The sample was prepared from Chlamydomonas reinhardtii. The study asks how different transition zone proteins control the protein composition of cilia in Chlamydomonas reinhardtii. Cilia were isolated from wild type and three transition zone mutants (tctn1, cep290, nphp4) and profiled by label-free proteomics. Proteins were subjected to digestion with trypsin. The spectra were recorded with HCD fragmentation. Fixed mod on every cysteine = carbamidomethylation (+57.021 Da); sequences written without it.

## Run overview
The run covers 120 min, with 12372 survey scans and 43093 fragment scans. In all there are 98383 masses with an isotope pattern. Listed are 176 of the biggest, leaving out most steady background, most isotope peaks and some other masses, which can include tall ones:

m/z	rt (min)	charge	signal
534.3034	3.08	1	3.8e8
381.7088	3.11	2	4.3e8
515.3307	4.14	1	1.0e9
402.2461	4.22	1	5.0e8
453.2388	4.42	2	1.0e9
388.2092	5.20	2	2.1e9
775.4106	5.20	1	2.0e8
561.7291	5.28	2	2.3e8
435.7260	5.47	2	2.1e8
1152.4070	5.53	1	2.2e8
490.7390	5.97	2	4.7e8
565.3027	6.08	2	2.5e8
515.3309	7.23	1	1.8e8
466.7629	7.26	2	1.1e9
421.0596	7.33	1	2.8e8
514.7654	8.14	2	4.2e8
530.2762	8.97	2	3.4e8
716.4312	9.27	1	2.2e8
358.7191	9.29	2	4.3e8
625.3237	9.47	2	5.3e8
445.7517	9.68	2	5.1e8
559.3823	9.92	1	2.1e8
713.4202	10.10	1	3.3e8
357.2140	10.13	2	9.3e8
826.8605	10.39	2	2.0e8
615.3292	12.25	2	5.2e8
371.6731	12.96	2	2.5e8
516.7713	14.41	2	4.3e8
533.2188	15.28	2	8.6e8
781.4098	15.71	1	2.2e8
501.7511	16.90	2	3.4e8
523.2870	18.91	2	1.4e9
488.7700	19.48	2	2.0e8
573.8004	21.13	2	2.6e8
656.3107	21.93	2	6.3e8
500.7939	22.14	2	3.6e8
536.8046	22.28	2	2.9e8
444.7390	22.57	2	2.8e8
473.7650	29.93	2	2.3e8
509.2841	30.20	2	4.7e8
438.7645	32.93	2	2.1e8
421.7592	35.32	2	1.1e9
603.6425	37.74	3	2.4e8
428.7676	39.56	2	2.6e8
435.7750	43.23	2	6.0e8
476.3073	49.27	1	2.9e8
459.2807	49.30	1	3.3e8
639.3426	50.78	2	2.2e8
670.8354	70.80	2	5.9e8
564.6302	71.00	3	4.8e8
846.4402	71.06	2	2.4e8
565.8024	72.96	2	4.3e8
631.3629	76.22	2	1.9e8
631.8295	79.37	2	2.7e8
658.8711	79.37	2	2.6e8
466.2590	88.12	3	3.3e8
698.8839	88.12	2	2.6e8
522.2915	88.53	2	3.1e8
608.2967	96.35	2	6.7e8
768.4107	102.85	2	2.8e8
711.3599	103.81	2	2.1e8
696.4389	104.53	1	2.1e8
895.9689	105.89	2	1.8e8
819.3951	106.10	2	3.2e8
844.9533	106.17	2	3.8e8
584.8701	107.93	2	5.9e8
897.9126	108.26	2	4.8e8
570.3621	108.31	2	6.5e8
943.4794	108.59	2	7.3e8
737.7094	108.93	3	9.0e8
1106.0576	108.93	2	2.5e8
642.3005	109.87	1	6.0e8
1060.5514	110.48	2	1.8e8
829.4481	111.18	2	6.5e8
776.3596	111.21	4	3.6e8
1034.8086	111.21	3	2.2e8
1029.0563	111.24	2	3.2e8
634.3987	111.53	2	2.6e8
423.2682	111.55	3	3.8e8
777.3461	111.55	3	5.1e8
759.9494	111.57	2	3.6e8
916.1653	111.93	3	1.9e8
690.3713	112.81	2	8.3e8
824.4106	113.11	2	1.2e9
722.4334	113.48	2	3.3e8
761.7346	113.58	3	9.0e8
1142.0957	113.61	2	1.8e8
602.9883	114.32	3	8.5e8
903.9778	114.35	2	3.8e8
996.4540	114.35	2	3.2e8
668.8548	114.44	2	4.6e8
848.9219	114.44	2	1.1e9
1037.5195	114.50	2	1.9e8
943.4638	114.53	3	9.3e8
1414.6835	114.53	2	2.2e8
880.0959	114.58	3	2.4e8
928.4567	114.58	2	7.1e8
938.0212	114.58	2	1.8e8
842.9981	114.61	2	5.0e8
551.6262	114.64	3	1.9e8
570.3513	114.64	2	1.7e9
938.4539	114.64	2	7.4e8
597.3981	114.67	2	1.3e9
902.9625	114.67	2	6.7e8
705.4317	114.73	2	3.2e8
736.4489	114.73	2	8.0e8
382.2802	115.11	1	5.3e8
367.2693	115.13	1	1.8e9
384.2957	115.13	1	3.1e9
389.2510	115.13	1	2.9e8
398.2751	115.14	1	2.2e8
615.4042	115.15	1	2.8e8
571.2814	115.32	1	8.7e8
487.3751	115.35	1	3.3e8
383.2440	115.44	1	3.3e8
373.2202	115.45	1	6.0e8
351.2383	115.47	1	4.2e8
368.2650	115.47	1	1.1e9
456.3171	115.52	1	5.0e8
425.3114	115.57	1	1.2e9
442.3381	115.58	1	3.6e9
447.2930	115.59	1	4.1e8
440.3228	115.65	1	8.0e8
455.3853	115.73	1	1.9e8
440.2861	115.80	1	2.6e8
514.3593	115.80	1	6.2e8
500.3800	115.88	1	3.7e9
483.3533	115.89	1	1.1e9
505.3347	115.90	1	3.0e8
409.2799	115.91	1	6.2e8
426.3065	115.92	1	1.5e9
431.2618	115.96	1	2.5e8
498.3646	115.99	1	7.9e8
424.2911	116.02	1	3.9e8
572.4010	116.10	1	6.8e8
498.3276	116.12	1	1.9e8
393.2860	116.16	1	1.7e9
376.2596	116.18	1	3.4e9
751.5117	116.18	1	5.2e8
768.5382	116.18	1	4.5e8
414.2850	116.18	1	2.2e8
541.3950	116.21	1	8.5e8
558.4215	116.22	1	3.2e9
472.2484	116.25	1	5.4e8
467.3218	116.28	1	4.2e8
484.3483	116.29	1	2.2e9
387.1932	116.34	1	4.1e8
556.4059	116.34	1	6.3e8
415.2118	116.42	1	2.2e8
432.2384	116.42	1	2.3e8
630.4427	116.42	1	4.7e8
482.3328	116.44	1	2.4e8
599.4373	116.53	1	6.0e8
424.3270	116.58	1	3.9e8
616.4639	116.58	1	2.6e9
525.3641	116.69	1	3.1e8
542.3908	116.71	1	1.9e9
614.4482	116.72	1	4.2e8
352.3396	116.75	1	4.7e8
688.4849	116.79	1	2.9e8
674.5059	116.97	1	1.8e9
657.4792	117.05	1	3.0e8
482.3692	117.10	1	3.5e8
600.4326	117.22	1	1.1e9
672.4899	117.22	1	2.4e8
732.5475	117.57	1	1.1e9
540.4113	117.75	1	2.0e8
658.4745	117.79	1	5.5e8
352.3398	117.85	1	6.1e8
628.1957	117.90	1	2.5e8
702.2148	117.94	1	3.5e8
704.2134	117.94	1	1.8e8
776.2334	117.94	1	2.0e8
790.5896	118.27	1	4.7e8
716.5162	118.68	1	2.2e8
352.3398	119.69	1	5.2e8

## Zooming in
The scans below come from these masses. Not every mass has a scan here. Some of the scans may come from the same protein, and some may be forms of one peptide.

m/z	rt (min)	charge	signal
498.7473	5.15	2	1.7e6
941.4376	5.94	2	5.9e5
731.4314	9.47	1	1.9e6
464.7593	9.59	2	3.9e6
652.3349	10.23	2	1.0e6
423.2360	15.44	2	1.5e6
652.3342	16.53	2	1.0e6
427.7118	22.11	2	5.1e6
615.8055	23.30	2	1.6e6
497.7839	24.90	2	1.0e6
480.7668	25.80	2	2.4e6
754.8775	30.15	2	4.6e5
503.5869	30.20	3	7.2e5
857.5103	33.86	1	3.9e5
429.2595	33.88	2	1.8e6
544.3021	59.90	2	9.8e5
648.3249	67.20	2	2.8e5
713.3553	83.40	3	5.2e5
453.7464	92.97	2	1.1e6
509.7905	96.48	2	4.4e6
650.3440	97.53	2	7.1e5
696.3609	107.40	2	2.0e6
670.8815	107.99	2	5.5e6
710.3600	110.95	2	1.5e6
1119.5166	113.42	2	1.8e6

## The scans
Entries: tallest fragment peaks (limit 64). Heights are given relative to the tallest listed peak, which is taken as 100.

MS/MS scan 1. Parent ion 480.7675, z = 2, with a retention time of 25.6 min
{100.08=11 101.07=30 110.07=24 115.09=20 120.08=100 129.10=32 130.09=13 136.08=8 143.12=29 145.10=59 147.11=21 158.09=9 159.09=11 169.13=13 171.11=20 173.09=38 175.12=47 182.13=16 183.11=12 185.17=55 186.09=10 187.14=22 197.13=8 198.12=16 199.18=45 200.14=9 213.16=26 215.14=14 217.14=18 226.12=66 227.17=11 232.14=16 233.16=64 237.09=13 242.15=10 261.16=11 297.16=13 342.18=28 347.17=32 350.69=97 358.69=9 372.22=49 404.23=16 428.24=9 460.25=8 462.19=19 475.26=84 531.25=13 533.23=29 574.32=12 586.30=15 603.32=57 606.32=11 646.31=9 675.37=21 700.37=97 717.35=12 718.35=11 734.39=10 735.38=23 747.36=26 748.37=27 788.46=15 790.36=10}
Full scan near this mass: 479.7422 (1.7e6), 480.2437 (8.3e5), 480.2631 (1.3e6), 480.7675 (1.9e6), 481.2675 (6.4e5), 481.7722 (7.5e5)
Leading candidate: LFPQATGAR
Probability: 99%
Source protein: Intraflagellar transport protein 144 (IFT144, A9XPA7)
Peaks accounted for:
- y1, 175.12
- y4, 404.23
- y5, 475.26
- y6, 603.32
- y7, 700.37
- y7++, 350.69
- b2, 261.16
- y1-NH3, 158.09
- y6-NH3, 586.30
- y7-NH3++, 342.18
- a2, 233.16
- int(PQA), 297.16
- Q immonium, 101.07
- F immonium, 120.08

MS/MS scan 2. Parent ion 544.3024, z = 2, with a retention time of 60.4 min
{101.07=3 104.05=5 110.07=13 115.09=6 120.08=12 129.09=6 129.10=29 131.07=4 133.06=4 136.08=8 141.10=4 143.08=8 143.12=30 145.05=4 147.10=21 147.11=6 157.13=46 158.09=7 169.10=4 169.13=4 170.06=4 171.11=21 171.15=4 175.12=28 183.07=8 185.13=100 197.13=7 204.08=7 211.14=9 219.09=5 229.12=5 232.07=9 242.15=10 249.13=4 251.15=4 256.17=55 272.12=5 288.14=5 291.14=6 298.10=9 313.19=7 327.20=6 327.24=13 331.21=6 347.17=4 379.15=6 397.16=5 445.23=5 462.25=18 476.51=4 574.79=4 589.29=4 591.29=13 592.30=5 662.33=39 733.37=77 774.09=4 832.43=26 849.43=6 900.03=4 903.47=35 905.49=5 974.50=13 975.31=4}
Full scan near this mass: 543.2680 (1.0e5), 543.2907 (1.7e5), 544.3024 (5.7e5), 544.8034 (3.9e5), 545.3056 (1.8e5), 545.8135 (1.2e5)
Leading candidate: LAAVAAEMGVR
Probability: 99%
Source protein: Uncharacterized protein (CHLRE_03g180151v5, A8IDF2)
Peaks accounted for:
- y1, 175.12
- y3, 331.21
- y4, 462.25
- y5, 591.29
- y6, 662.33
- y7, 733.37
- y8, 832.43
- y9, 903.47
- y10, 974.50
- b2, 185.13
- b3, 256.17
- y1-NH3, 158.09
- y4-NH3, 445.23
- a2, 157.13
- int(AA-CO), 115.09
- int(AA), 143.08
- int(AV-CO), 143.12
- int(AV), 171.11
- int(AAV), 242.15
- int(AAE), 272.12
- int(AAVA), 313.19
- M immonium, 104.05

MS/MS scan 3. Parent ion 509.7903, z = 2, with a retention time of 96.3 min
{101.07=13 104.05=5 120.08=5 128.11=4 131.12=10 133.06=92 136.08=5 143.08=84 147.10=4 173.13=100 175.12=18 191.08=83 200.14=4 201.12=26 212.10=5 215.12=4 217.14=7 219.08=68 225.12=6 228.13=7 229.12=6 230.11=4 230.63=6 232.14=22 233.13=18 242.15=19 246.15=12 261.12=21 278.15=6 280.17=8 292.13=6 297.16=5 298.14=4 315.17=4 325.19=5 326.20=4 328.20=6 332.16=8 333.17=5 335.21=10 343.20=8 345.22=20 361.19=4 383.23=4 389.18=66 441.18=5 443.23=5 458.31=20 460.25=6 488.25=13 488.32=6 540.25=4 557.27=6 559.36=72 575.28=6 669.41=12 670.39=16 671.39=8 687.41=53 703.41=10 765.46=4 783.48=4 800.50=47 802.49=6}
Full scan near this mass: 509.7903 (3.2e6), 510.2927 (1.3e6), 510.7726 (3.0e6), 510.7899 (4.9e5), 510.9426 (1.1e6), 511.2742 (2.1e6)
Leading candidate: SMLQTIIGR
Probability: 99%
Source protein: Uncharacterized protein (CHLRE_11g467611v5, A0A2K3D7F6)
Peaks accounted for:
- y1, 175.12
- y2, 232.14
- y3, 345.22
- y4, 458.31
- y5, 559.36
- y6, 687.41
- y7, 800.50
- b2, 219.08
- b3, 332.16
- y2-NH3, 215.12
- y3-NH3, 328.20
- y6-H2O, 669.41
- y6-NH3, 670.39
- y6-H2O++, 335.21
- y7-NH3, 783.48
- a2, 191.08
- int(QT-H2O), 212.10
- int(QT), 230.11
- int(LQ), 242.15
- int(LQT-H2O), 325.19
- int(LQT), 343.20
- Q immonium, 101.07
- M immonium, 104.05

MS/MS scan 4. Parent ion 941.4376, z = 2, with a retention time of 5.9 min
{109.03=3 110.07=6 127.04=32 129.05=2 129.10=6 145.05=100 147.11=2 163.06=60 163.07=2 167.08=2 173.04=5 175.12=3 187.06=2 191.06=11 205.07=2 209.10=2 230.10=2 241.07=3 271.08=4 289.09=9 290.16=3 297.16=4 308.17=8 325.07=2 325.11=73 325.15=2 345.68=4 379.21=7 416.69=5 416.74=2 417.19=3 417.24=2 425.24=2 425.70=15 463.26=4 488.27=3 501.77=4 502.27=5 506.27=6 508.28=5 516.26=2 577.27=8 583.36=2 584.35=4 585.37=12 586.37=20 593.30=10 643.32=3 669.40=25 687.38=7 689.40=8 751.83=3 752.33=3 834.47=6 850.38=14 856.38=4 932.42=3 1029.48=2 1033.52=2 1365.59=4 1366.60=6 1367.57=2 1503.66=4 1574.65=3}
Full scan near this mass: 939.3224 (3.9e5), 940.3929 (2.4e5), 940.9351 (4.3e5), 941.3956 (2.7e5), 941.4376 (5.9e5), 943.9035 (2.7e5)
Leading candidate: GLHAHGSGGSASGLDGGGSGSR as its M+1 isotope
Probability: 75%
Source protein: Uncharacterized protein (CHLRE_11g467611v5, A0A2K3D7F6), if the peptide is right
Peaks accounted for:
- y1, 175.12
- y7, 577.27
- y17, 1365.59
- y18++, 751.83
- b3, 308.17
- b4, 379.21
- b5, 516.26
- b3-H2O, 290.16
- a5, 488.27
- H immonium, 110.07
- y18++ isotope, 752.33
- y17 isotope, 1366.60

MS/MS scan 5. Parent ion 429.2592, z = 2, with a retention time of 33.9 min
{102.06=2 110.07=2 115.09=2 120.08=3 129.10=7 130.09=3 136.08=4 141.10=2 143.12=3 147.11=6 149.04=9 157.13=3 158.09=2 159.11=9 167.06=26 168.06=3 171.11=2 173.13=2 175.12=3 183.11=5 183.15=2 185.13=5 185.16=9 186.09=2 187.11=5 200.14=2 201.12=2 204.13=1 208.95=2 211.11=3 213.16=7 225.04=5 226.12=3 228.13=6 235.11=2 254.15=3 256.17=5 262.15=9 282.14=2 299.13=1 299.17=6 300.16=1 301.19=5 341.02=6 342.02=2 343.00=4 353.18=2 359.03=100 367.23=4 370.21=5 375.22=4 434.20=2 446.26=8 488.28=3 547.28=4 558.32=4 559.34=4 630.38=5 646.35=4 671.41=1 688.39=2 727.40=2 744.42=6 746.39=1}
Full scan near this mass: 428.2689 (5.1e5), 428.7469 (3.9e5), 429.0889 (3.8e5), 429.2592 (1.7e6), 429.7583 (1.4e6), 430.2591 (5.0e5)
Leading candidate: INALAIDK
Probability: 99%
Source protein: Uncharacterized protein (CHLRE_16g678808v5, A0A2K3CU23)
Peaks accounted for:
- y1, 147.11
- y3, 375.22
- y4, 446.26
- y5, 559.34
- y6, 630.38
- y7, 744.42
- b2, 228.13
- b3, 299.17
- y1-H2O, 129.10
- y1-NH3, 130.09
- y7-NH3, 727.40
- b2-NH3, 211.11
- b3-NH3, 282.14
- a2, 200.14

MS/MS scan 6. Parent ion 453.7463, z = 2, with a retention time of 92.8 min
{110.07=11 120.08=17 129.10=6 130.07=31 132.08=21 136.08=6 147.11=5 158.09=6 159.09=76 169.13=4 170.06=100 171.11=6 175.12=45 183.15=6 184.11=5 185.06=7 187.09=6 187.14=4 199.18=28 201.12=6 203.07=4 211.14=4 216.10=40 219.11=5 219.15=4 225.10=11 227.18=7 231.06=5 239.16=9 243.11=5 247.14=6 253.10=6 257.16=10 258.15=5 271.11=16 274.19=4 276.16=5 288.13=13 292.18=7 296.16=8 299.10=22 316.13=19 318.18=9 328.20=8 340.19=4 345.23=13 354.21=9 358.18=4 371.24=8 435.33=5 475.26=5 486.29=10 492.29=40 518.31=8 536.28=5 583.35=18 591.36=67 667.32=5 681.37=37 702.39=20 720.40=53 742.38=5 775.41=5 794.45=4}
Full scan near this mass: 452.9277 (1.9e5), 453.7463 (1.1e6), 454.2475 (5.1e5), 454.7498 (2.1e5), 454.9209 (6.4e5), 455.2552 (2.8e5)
Leading candidate: WEVFAVR
Probability: 99%
Source protein: Uncharacterized protein (CHLRE_11g467611v5, A0A2K3D7F6)
Peaks accounted for:
- y1, 175.12
- y2, 274.19
- y3, 345.23
- y4, 492.29
- y5, 591.36
- y6, 720.40
- b2, 316.13
- y1-NH3, 158.09
- y2-NH3, 257.16
- y3-NH3, 328.20
- y4-NH3, 475.26
- y6-H2O, 702.39
- a2, 288.13
- int(AV), 171.11
- int(FA), 219.11
- int(VF-CO), 219.15
- int(VF), 247.14
- int(VFA), 318.18
- F immonium, 120.08
- W immonium, 159.09

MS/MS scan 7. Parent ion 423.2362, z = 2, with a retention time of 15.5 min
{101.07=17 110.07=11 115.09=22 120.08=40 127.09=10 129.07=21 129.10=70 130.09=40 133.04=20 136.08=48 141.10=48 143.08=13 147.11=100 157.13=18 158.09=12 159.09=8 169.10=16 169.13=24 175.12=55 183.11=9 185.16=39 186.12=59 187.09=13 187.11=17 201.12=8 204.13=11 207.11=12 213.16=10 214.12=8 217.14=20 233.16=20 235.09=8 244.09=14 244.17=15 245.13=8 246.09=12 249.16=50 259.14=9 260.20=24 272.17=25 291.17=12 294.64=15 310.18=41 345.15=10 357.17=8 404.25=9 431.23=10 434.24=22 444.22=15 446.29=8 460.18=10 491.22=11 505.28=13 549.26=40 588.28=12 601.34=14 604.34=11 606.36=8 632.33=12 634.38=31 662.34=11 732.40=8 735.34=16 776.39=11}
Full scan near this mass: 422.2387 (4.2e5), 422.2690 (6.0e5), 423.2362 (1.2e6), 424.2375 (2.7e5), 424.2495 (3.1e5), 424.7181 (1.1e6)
Leading candidate: not identified

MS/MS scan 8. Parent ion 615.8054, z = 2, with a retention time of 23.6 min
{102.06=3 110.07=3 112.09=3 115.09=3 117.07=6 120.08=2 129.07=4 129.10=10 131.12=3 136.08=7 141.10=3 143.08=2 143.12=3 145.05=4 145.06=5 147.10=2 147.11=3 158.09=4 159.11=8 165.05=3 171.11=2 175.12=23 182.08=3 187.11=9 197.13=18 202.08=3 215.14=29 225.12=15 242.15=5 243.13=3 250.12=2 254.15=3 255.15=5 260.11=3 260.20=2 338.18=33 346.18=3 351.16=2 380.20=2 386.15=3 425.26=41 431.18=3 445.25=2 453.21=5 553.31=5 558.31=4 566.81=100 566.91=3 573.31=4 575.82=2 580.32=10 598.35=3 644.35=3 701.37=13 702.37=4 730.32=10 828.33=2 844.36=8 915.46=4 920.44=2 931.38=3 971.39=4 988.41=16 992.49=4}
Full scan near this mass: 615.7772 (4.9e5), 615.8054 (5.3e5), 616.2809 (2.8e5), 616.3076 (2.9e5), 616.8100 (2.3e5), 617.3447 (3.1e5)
Leading candidate: SVEDVGAGAVGGGR
Probability: 90%
Source protein: Uncharacterized protein (CHLRE_16g678808v5, A0A2K3CU23)
Peaks accounted for:
- y1, 175.12
- y4, 346.18
- y5, 445.25
- y7, 573.31
- y8, 644.35
- y9, 701.37
- y11, 915.46
- b2, 187.11
- b4, 431.18
- y1-NH3, 158.09
- a2, 159.11
- E immonium, 102.06
- R-NH3 immonium, 112.09
Another precursor seems to contribute: ELGSNYNDYR (2+), giving b2 243.13, y2 338.18, y3 453.21, y5 730.32, y6 844.36, y7 931.38, y8 988.41

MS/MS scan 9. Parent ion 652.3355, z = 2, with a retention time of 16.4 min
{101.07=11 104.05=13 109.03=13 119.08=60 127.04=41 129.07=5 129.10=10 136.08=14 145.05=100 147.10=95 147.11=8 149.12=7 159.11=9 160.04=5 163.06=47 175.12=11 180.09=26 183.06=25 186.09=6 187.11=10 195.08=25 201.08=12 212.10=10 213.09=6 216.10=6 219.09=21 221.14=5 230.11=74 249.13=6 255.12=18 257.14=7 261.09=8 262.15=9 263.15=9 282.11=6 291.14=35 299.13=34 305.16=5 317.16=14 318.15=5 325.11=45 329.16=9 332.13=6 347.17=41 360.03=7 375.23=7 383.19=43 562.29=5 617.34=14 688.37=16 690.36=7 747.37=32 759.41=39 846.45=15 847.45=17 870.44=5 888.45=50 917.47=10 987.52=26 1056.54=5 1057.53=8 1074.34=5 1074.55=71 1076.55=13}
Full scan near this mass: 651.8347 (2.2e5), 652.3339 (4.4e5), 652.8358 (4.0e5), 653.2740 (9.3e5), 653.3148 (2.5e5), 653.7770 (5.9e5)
Leading candidate: TQSVEAANQLSR
Probability: 99%
Source protein: Intraflagellar transport protein 144 (IFT144, A9XPA7)
Peaks accounted for:
- y1, 175.12
- y2, 262.15
- y3, 375.23
- y5, 617.34
- y6, 688.37
- y7, 759.41
- y8, 888.45
- y9, 987.52
- y10, 1074.55
- b2, 230.11
- y8-H2O, 870.44
- y10-H2O, 1056.54
- y10-NH3, 1057.53
- b2-H2O, 212.10
- b2-NH3, 213.09
- b3-H2O, 299.13
- Q immonium, 101.07

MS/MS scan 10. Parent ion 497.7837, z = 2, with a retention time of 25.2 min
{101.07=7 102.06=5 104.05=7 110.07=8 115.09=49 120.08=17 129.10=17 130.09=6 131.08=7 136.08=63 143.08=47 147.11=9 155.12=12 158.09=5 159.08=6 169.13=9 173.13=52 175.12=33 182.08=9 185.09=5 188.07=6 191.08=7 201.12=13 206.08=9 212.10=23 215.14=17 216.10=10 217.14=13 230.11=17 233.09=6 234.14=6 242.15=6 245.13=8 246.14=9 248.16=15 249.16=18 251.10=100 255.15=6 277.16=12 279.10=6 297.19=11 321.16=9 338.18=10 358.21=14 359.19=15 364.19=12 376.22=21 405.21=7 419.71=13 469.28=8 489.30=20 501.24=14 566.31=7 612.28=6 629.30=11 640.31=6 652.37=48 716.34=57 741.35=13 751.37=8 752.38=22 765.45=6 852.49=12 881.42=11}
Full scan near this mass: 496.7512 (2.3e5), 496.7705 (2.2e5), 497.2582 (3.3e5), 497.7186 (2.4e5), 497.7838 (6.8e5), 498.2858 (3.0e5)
Leading candidate: AASIYIQTK
Probability: 99%
Source protein: Intraflagellar transport protein 144 (IFT144, A9XPA7)
Peaks accounted for:
- y1, 147.11
- y2, 248.16
- y3, 376.22
- y4, 489.30
- y5, 652.37
- y6, 765.45
- y7, 852.49
- b2, 143.08
- b3, 230.11
- y1-H2O, 129.10
- y1-NH3, 130.09
- y3-H2O, 358.21
- y3-NH3, 359.19
- b3-H2O, 212.10
- a2, 115.09
- int(SIY), 364.19
- int(YIQ), 405.21
- Q immonium, 101.07
- Y immonium, 136.08

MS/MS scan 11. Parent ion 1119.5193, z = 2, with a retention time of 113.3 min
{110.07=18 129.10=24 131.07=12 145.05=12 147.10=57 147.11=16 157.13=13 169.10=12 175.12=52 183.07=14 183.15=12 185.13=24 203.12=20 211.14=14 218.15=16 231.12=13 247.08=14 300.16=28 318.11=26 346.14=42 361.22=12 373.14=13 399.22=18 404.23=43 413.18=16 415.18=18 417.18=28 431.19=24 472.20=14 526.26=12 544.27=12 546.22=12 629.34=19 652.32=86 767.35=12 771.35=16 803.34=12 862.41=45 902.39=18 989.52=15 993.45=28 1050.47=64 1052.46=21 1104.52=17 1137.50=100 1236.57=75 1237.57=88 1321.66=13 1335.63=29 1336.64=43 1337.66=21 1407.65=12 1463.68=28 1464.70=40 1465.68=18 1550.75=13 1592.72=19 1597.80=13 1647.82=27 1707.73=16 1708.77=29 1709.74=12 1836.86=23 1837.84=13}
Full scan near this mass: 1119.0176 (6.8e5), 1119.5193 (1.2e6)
Leading candidate: no peptide assigned

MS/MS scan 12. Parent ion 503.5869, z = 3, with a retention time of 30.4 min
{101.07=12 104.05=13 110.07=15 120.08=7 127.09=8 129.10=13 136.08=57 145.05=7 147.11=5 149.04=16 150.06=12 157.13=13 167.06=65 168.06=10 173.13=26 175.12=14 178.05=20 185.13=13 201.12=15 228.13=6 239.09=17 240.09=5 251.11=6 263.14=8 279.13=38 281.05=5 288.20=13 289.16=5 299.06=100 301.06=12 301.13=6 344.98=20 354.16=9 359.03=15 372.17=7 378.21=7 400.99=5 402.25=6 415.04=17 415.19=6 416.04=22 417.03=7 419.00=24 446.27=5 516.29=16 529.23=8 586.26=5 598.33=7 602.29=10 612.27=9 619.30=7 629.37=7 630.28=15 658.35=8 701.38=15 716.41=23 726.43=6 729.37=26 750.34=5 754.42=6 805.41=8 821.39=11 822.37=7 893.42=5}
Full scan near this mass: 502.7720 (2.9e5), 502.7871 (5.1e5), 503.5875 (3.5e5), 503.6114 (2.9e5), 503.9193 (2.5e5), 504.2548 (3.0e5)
Leading candidate: REENTYSLNINR
Probability: 99%
Source protein: Intraflagellar transport protein 144 (IFT144, A9XPA7)
Peaks accounted for:
- y1, 175.12
- y2, 289.16
- y3, 402.25
- y4, 516.29
- y5, 629.37
- y6, 716.41
- b3, 415.19
- b4, 529.23
- b5, 630.28
- b5-H2O, 612.27
- b10-NH3++, 602.29
- Y immonium, 136.08

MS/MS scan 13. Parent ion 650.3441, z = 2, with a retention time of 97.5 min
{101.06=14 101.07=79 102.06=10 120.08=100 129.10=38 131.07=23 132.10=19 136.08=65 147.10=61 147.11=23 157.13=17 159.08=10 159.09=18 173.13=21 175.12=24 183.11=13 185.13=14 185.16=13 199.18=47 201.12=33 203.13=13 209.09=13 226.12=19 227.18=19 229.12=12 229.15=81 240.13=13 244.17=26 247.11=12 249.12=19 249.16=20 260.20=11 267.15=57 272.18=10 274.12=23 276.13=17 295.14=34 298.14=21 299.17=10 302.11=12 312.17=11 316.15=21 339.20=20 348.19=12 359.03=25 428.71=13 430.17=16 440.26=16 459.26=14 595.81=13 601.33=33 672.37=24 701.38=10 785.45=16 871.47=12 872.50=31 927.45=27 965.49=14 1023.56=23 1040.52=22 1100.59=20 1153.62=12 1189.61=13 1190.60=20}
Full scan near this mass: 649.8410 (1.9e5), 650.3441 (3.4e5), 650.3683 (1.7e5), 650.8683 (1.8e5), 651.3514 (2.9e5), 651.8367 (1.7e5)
Leading candidate: none found

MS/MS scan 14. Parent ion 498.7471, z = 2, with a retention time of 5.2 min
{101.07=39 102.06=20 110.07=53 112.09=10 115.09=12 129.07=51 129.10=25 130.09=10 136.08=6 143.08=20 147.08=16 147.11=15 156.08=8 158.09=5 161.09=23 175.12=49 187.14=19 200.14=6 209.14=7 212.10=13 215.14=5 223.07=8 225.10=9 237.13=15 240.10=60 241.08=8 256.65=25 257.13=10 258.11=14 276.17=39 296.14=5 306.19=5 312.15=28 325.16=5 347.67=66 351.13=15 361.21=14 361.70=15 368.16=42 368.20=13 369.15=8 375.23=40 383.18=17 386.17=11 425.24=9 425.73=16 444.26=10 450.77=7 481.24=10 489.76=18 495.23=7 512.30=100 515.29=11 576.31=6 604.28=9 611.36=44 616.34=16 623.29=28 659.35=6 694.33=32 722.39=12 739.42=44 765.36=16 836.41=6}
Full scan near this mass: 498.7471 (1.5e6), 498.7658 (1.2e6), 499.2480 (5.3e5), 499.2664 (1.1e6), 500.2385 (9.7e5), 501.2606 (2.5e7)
Leading candidate: SHAAGAQAAAAA
Probability: 99%
Source protein: Uncharacterized protein (CHLRE_11g467611v5, A0A2K3D7F6)
Peaks accounted for:
- y2, 161.09
- b2, 225.10
- b3, 296.14
- b6, 495.23
- b7, 623.29
- b7++, 312.15
- b8, 694.33
- b8++, 347.67
- b9, 765.36
- b9++, 383.18
- b10, 836.41
- y2-H2O, 143.08
- int(GAQ), 257.13
- Q immonium, 101.07
- H immonium, 110.07

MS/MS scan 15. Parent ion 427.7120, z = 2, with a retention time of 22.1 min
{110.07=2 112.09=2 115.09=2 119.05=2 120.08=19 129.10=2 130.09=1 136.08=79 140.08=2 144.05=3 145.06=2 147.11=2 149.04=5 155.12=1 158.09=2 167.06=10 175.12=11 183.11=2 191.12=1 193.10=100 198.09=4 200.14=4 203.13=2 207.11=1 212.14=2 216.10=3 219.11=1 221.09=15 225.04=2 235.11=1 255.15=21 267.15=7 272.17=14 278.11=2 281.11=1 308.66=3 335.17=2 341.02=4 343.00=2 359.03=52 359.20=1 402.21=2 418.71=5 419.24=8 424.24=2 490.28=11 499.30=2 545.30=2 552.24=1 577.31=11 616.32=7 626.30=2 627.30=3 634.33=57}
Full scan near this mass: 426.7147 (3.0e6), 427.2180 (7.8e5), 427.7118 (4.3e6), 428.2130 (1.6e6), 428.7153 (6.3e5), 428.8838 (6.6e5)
Leading candidate: GYGSAFPR
Probability: 99%
Source protein: Uncharacterized protein (CHLRE_11g467611v5, A0A2K3D7F6)
Peaks accounted for:
- y1, 175.12
- y2, 272.17
- y3, 419.24
- y4, 490.28
- y5, 577.31
- y6, 634.33
- b2, 221.09
- b3, 278.11
- y1-NH3, 158.09
- y2-NH3, 255.15
- y3-NH3, 402.21
- y6-H2O, 616.32
- y6-H2O++, 308.66
- a2, 193.10
- prec-H2O++, 418.71
- int(GS), 145.06
- int(AF-CO), 191.12
- int(GSA-H2O), 198.09
- int(GSA), 216.10
- int(AF), 219.11
- R-NH3 immonium, 112.09
- F immonium, 120.08
- Y immonium, 136.08

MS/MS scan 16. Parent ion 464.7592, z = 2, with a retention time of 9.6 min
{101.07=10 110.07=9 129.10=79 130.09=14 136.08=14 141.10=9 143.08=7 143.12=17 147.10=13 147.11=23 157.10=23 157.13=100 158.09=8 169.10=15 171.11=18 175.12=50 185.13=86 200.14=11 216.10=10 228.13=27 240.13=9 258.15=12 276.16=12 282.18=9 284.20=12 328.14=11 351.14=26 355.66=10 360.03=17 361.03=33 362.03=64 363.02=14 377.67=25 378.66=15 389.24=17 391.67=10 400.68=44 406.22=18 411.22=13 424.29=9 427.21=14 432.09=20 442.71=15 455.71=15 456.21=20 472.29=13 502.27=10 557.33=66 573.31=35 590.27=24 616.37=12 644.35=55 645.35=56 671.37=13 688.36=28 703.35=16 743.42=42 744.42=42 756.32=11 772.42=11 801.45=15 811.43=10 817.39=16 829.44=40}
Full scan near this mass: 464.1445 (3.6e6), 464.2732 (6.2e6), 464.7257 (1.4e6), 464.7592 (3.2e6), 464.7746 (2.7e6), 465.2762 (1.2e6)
Leading candidate: VGTNPALEK
Probability: 99%
Source protein: Intraflagellar transport protein 144 (IFT144, A9XPA7)
Peaks accounted for:
- y1, 147.11
- y2, 276.16
- y3, 389.24
- y5, 557.33
- y6, 671.37
- y7, 772.42
- y8, 829.44
- b2, 157.10
- b3, 258.15
- y1-NH3, 130.09
- y8-H2O, 811.43
- y8-H2O++, 406.22
- b3-H2O, 240.13
- a2, 129.10
- int(PAL), 282.18
- int(PALE), 411.22

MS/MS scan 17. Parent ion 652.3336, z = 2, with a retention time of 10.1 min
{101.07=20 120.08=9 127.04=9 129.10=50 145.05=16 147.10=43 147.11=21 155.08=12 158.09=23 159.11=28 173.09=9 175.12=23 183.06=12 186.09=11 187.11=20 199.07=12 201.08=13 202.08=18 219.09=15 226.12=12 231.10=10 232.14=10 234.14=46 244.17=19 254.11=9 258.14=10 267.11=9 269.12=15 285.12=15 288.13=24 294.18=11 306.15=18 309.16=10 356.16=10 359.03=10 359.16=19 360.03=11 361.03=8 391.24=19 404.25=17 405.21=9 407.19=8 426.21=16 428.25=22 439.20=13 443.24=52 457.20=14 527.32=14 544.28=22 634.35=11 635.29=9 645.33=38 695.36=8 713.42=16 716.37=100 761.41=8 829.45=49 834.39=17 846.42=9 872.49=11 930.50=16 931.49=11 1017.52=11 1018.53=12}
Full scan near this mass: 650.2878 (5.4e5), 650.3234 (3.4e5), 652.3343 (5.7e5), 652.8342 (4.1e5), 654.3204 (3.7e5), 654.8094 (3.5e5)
Leading candidate: ATNSTIATTPGGGR
Probability: 99%
Source protein: Uncharacterized protein (CHLRE_16g678808v5, A0A2K3CU23)
Peaks accounted for:
- y1, 175.12
- y2, 232.14
- y5, 443.24
- y6, 544.28
- y7, 645.33
- y8, 716.37
- y9, 829.45
- y10, 930.50
- y11, 1017.52
- b2, 173.09
- y1-NH3, 158.09
- y5-NH3, 426.21
- b2-H2O, 155.08
- b3-H2O, 269.12
- b4-H2O, 356.16
- b5-H2O, 457.20
- y11 isotope, 1018.53

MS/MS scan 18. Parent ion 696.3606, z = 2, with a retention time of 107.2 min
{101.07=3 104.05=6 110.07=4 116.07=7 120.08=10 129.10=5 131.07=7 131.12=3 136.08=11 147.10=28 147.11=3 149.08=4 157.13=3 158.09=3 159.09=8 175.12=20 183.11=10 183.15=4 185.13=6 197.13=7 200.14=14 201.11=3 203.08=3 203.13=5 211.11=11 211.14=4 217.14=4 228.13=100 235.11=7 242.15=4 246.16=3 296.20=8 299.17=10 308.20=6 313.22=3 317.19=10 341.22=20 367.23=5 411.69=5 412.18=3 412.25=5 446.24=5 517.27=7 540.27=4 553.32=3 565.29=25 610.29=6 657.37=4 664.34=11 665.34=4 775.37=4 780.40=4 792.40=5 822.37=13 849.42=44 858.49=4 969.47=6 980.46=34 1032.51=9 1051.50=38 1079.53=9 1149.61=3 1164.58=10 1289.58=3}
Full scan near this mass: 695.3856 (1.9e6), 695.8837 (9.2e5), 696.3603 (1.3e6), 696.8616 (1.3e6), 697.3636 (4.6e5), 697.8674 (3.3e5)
Leading candidate: LNIAMGQFAEAAR
Probability: 99%
Source protein: Intraflagellar transport protein 144 (IFT144, A9XPA7)
Peaks accounted for:
- y1, 175.12
- y2, 246.16
- y3, 317.19
- y4, 446.24
- y5, 517.27
- y6, 664.34
- y7, 792.40
- y8, 849.42
- y9, 980.46
- y10, 1051.50
- y11, 1164.58
- b2, 228.13
- b3, 341.22
- b4, 412.25
- y1-NH3, 158.09
- y7-NH3, 775.37
- b2-NH3, 211.11
- a2, 200.14
- a3, 313.22
- int(IA-CO), 157.13
- int(IA), 185.13
- int(AM), 203.08
- int(NIA), 299.17
- Q immonium, 101.07
- M immonium, 104.05
- F immonium, 120.08

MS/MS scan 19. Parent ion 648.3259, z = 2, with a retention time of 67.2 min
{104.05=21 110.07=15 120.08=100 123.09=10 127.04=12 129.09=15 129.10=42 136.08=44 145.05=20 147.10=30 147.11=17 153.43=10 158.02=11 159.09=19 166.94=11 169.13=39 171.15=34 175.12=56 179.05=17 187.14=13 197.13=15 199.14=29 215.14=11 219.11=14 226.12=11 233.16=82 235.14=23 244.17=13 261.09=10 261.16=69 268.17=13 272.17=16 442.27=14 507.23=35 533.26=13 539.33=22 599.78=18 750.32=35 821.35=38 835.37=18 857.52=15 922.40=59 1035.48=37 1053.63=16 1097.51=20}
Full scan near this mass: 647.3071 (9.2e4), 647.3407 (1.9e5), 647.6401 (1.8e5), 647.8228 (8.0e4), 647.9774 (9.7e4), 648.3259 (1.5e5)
Leading candidate: FLLTAGADCTAR
Probability: 99%
Source protein: Uncharacterized protein (CHLRE_16g678808v5, A0A2K3CU23)
Peaks accounted for:
- y1, 175.12
- y4, 507.23
- y7, 750.32
- y8, 821.35
- y9, 922.40
- y10, 1035.48
- b2, 261.16
- a2, 233.16
- int(LT-CO), 187.14
- int(LT-H2O), 197.13
- int(LT), 215.14
- F immonium, 120.08

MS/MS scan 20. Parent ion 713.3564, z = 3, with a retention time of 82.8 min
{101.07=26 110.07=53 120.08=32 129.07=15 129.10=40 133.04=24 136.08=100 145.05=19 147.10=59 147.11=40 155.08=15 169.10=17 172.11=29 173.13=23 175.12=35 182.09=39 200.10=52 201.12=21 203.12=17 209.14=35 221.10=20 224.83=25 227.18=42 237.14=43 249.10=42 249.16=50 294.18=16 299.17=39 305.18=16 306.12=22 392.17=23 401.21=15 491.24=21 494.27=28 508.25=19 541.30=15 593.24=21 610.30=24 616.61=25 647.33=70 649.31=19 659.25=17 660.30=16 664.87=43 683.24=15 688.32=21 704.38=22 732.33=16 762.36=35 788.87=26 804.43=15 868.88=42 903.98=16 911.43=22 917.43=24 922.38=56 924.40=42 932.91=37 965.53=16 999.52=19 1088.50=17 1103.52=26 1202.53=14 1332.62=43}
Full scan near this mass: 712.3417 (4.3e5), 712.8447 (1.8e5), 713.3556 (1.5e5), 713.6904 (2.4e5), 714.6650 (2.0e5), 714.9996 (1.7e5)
Leading candidate: QAVPATHTPLTVCN[+0.9840]GVVGCR
Probability: 90%
Source protein: Intraflagellar transport protein 144 (IFT144, A9XPA7)
Peaks accounted for:
- y1, 175.12
- y3, 392.17
- y4, 491.24
- y6, 647.33
- y7, 762.36
- y8, 922.38
- b2, 200.10
- b3, 299.17
- y17-H2O++, 911.43
- b2-H2O, 182.09
- b10-NH3, 999.52
- a1, 101.07
- a2, 172.11
- int(PATHT), 508.25
- H immonium, 110.07
- C(cam) immonium, 133.04

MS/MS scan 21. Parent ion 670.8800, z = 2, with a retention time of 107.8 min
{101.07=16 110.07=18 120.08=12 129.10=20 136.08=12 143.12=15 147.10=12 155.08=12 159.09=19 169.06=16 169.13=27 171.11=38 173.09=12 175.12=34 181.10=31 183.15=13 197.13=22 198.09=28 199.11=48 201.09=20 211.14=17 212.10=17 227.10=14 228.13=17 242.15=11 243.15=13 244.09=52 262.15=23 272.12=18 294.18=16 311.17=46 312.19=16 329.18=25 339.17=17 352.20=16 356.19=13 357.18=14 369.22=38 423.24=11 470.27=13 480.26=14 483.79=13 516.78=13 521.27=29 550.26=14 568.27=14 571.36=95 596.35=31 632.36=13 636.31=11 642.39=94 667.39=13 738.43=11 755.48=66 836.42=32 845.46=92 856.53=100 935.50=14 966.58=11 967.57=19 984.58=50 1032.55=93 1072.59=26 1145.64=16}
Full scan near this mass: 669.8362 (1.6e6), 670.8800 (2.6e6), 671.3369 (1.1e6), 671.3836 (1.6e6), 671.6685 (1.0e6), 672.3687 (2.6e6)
Leading candidate: EGGLQTLAPLVSR
Probability: 99%
Source protein: Uncharacterized protein (CHLRE_11g467611v5, A0A2K3D7F6)
Peaks accounted for:
- y1, 175.12
- y2, 262.15
- y5, 571.36
- y6, 642.39
- y7, 755.48
- y8, 856.53
- y9, 984.58
- b3, 244.09
- y9-H2O, 966.58
- y9-H2O++, 483.79
- b2-H2O, 169.06
- b4-H2O, 339.17
- b6-H2O, 568.27
- int(GGL), 228.13
- int(GGLQ), 356.19
- Q immonium, 101.07

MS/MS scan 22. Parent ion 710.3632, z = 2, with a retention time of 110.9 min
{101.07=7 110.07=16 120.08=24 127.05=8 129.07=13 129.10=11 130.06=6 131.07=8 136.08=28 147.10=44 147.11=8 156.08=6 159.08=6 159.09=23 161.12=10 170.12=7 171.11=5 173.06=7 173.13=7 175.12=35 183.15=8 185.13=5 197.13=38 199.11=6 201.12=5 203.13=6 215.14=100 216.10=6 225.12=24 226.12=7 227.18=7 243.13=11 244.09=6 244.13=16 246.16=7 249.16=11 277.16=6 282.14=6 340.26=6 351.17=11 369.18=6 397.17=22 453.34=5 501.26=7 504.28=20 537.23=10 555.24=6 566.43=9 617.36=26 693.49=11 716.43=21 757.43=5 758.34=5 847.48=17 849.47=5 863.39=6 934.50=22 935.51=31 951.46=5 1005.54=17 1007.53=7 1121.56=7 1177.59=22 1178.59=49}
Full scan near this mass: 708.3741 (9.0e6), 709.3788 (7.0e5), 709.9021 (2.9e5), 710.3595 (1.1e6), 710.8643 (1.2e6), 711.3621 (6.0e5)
Leading candidate: EIGDASMVLSLER
Probability: 99%
Source protein: Intraflagellar transport protein 144 (IFT144, A9XPA7)
Peaks accounted for:
- y1, 175.12
- y4, 504.28
- y5, 617.36
- y6, 716.43
- y7, 847.48
- y8, 934.50
- y9, 1005.54
- y11, 1177.59
- b2, 243.13
- b2-H2O, 225.12
- b3-H2O, 282.14
- b4-H2O, 397.17
- b6-H2O, 555.24
- a2, 215.14
- int(GDA), 244.09

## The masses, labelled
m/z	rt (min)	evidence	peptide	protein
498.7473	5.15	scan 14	SHAAGAQAAAAA	Uncharacterized protein (A0A2K3D7F6)
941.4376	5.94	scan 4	GLHAHGSGGSASGLDGGGSGSR as its M+1 isotope (uncertain)	Uncharacterized protein (A0A2K3D7F6), if the peptide is right
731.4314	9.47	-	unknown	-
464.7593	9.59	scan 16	VGTNPALEK	IFT144
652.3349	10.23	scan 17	ATNSTIATTPGGGR	Uncharacterized protein (A0A2K3CU23)
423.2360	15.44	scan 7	unknown	-
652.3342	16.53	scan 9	TQSVEAANQLSR	IFT144
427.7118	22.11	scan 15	GYGSAFPR	Uncharacterized protein (A0A2K3D7F6)
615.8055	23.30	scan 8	SVEDVGAGAVGGGR	Uncharacterized protein (A0A2K3CU23)
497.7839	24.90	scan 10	AASIYIQTK	IFT144
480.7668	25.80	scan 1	LFPQATGAR	IFT144
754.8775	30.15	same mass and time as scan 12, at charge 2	REENTYSLNINR	IFT144
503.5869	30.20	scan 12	REENTYSLNINR	IFT144
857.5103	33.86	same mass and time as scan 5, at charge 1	INALAIDK	Uncharacterized protein (A0A2K3CU23)
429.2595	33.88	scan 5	INALAIDK	Uncharacterized protein (A0A2K3CU23)
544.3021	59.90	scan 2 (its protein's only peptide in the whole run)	LAAVAAEMGVR	Uncharacterized protein (A8IDF2) (rests on one peptide)
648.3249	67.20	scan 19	FLLTAGADCTAR	Uncharacterized protein (A0A2K3CU23)
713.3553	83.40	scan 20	QAVPATHTPLTVCN[+0.9840]GVVGCR	IFT144
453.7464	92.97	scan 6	WEVFAVR	Uncharacterized protein (A0A2K3D7F6)
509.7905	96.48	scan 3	SMLQTIIGR	Uncharacterized protein (A0A2K3D7F6)
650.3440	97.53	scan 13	unknown	-
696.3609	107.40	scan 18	LNIAMGQFAEAAR	IFT144
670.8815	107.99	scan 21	EGGLQTLAPLVSR	Uncharacterized protein (A0A2K3D7F6)
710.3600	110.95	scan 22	EIGDASMVLSLER	IFT144
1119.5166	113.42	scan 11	unknown	-

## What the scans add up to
- Scans 1, 9, 10, 12, 16, 18, 20 and 22: 8 peptides of Intraflagellar transport protein 144 (IFT144, A9XPA7). These scans cover residues 209-220, 533-541, 612-631, 710-722, 890-898, 966-977, 1063-1071 and 1108-1120 of its 1367 residues.
- Scans 3, 6, 14, 15 and 21: 5 peptides of Uncharacterized protein (CHLRE_11g467611v5, A0A2K3D7F6). These scans cover residues 17-24, 84-92, 177-183, 254-266 and 393-404 of its 524 residues. Scan 4 may belong here too.
- Scans 5, 8, 17 and 19: 4 peptides of Uncharacterized protein (CHLRE_16g678808v5, A0A2K3CU23). These scans cover residues 167-180, 589-596, 979-992 and 1316-1327 of its 1380 residues.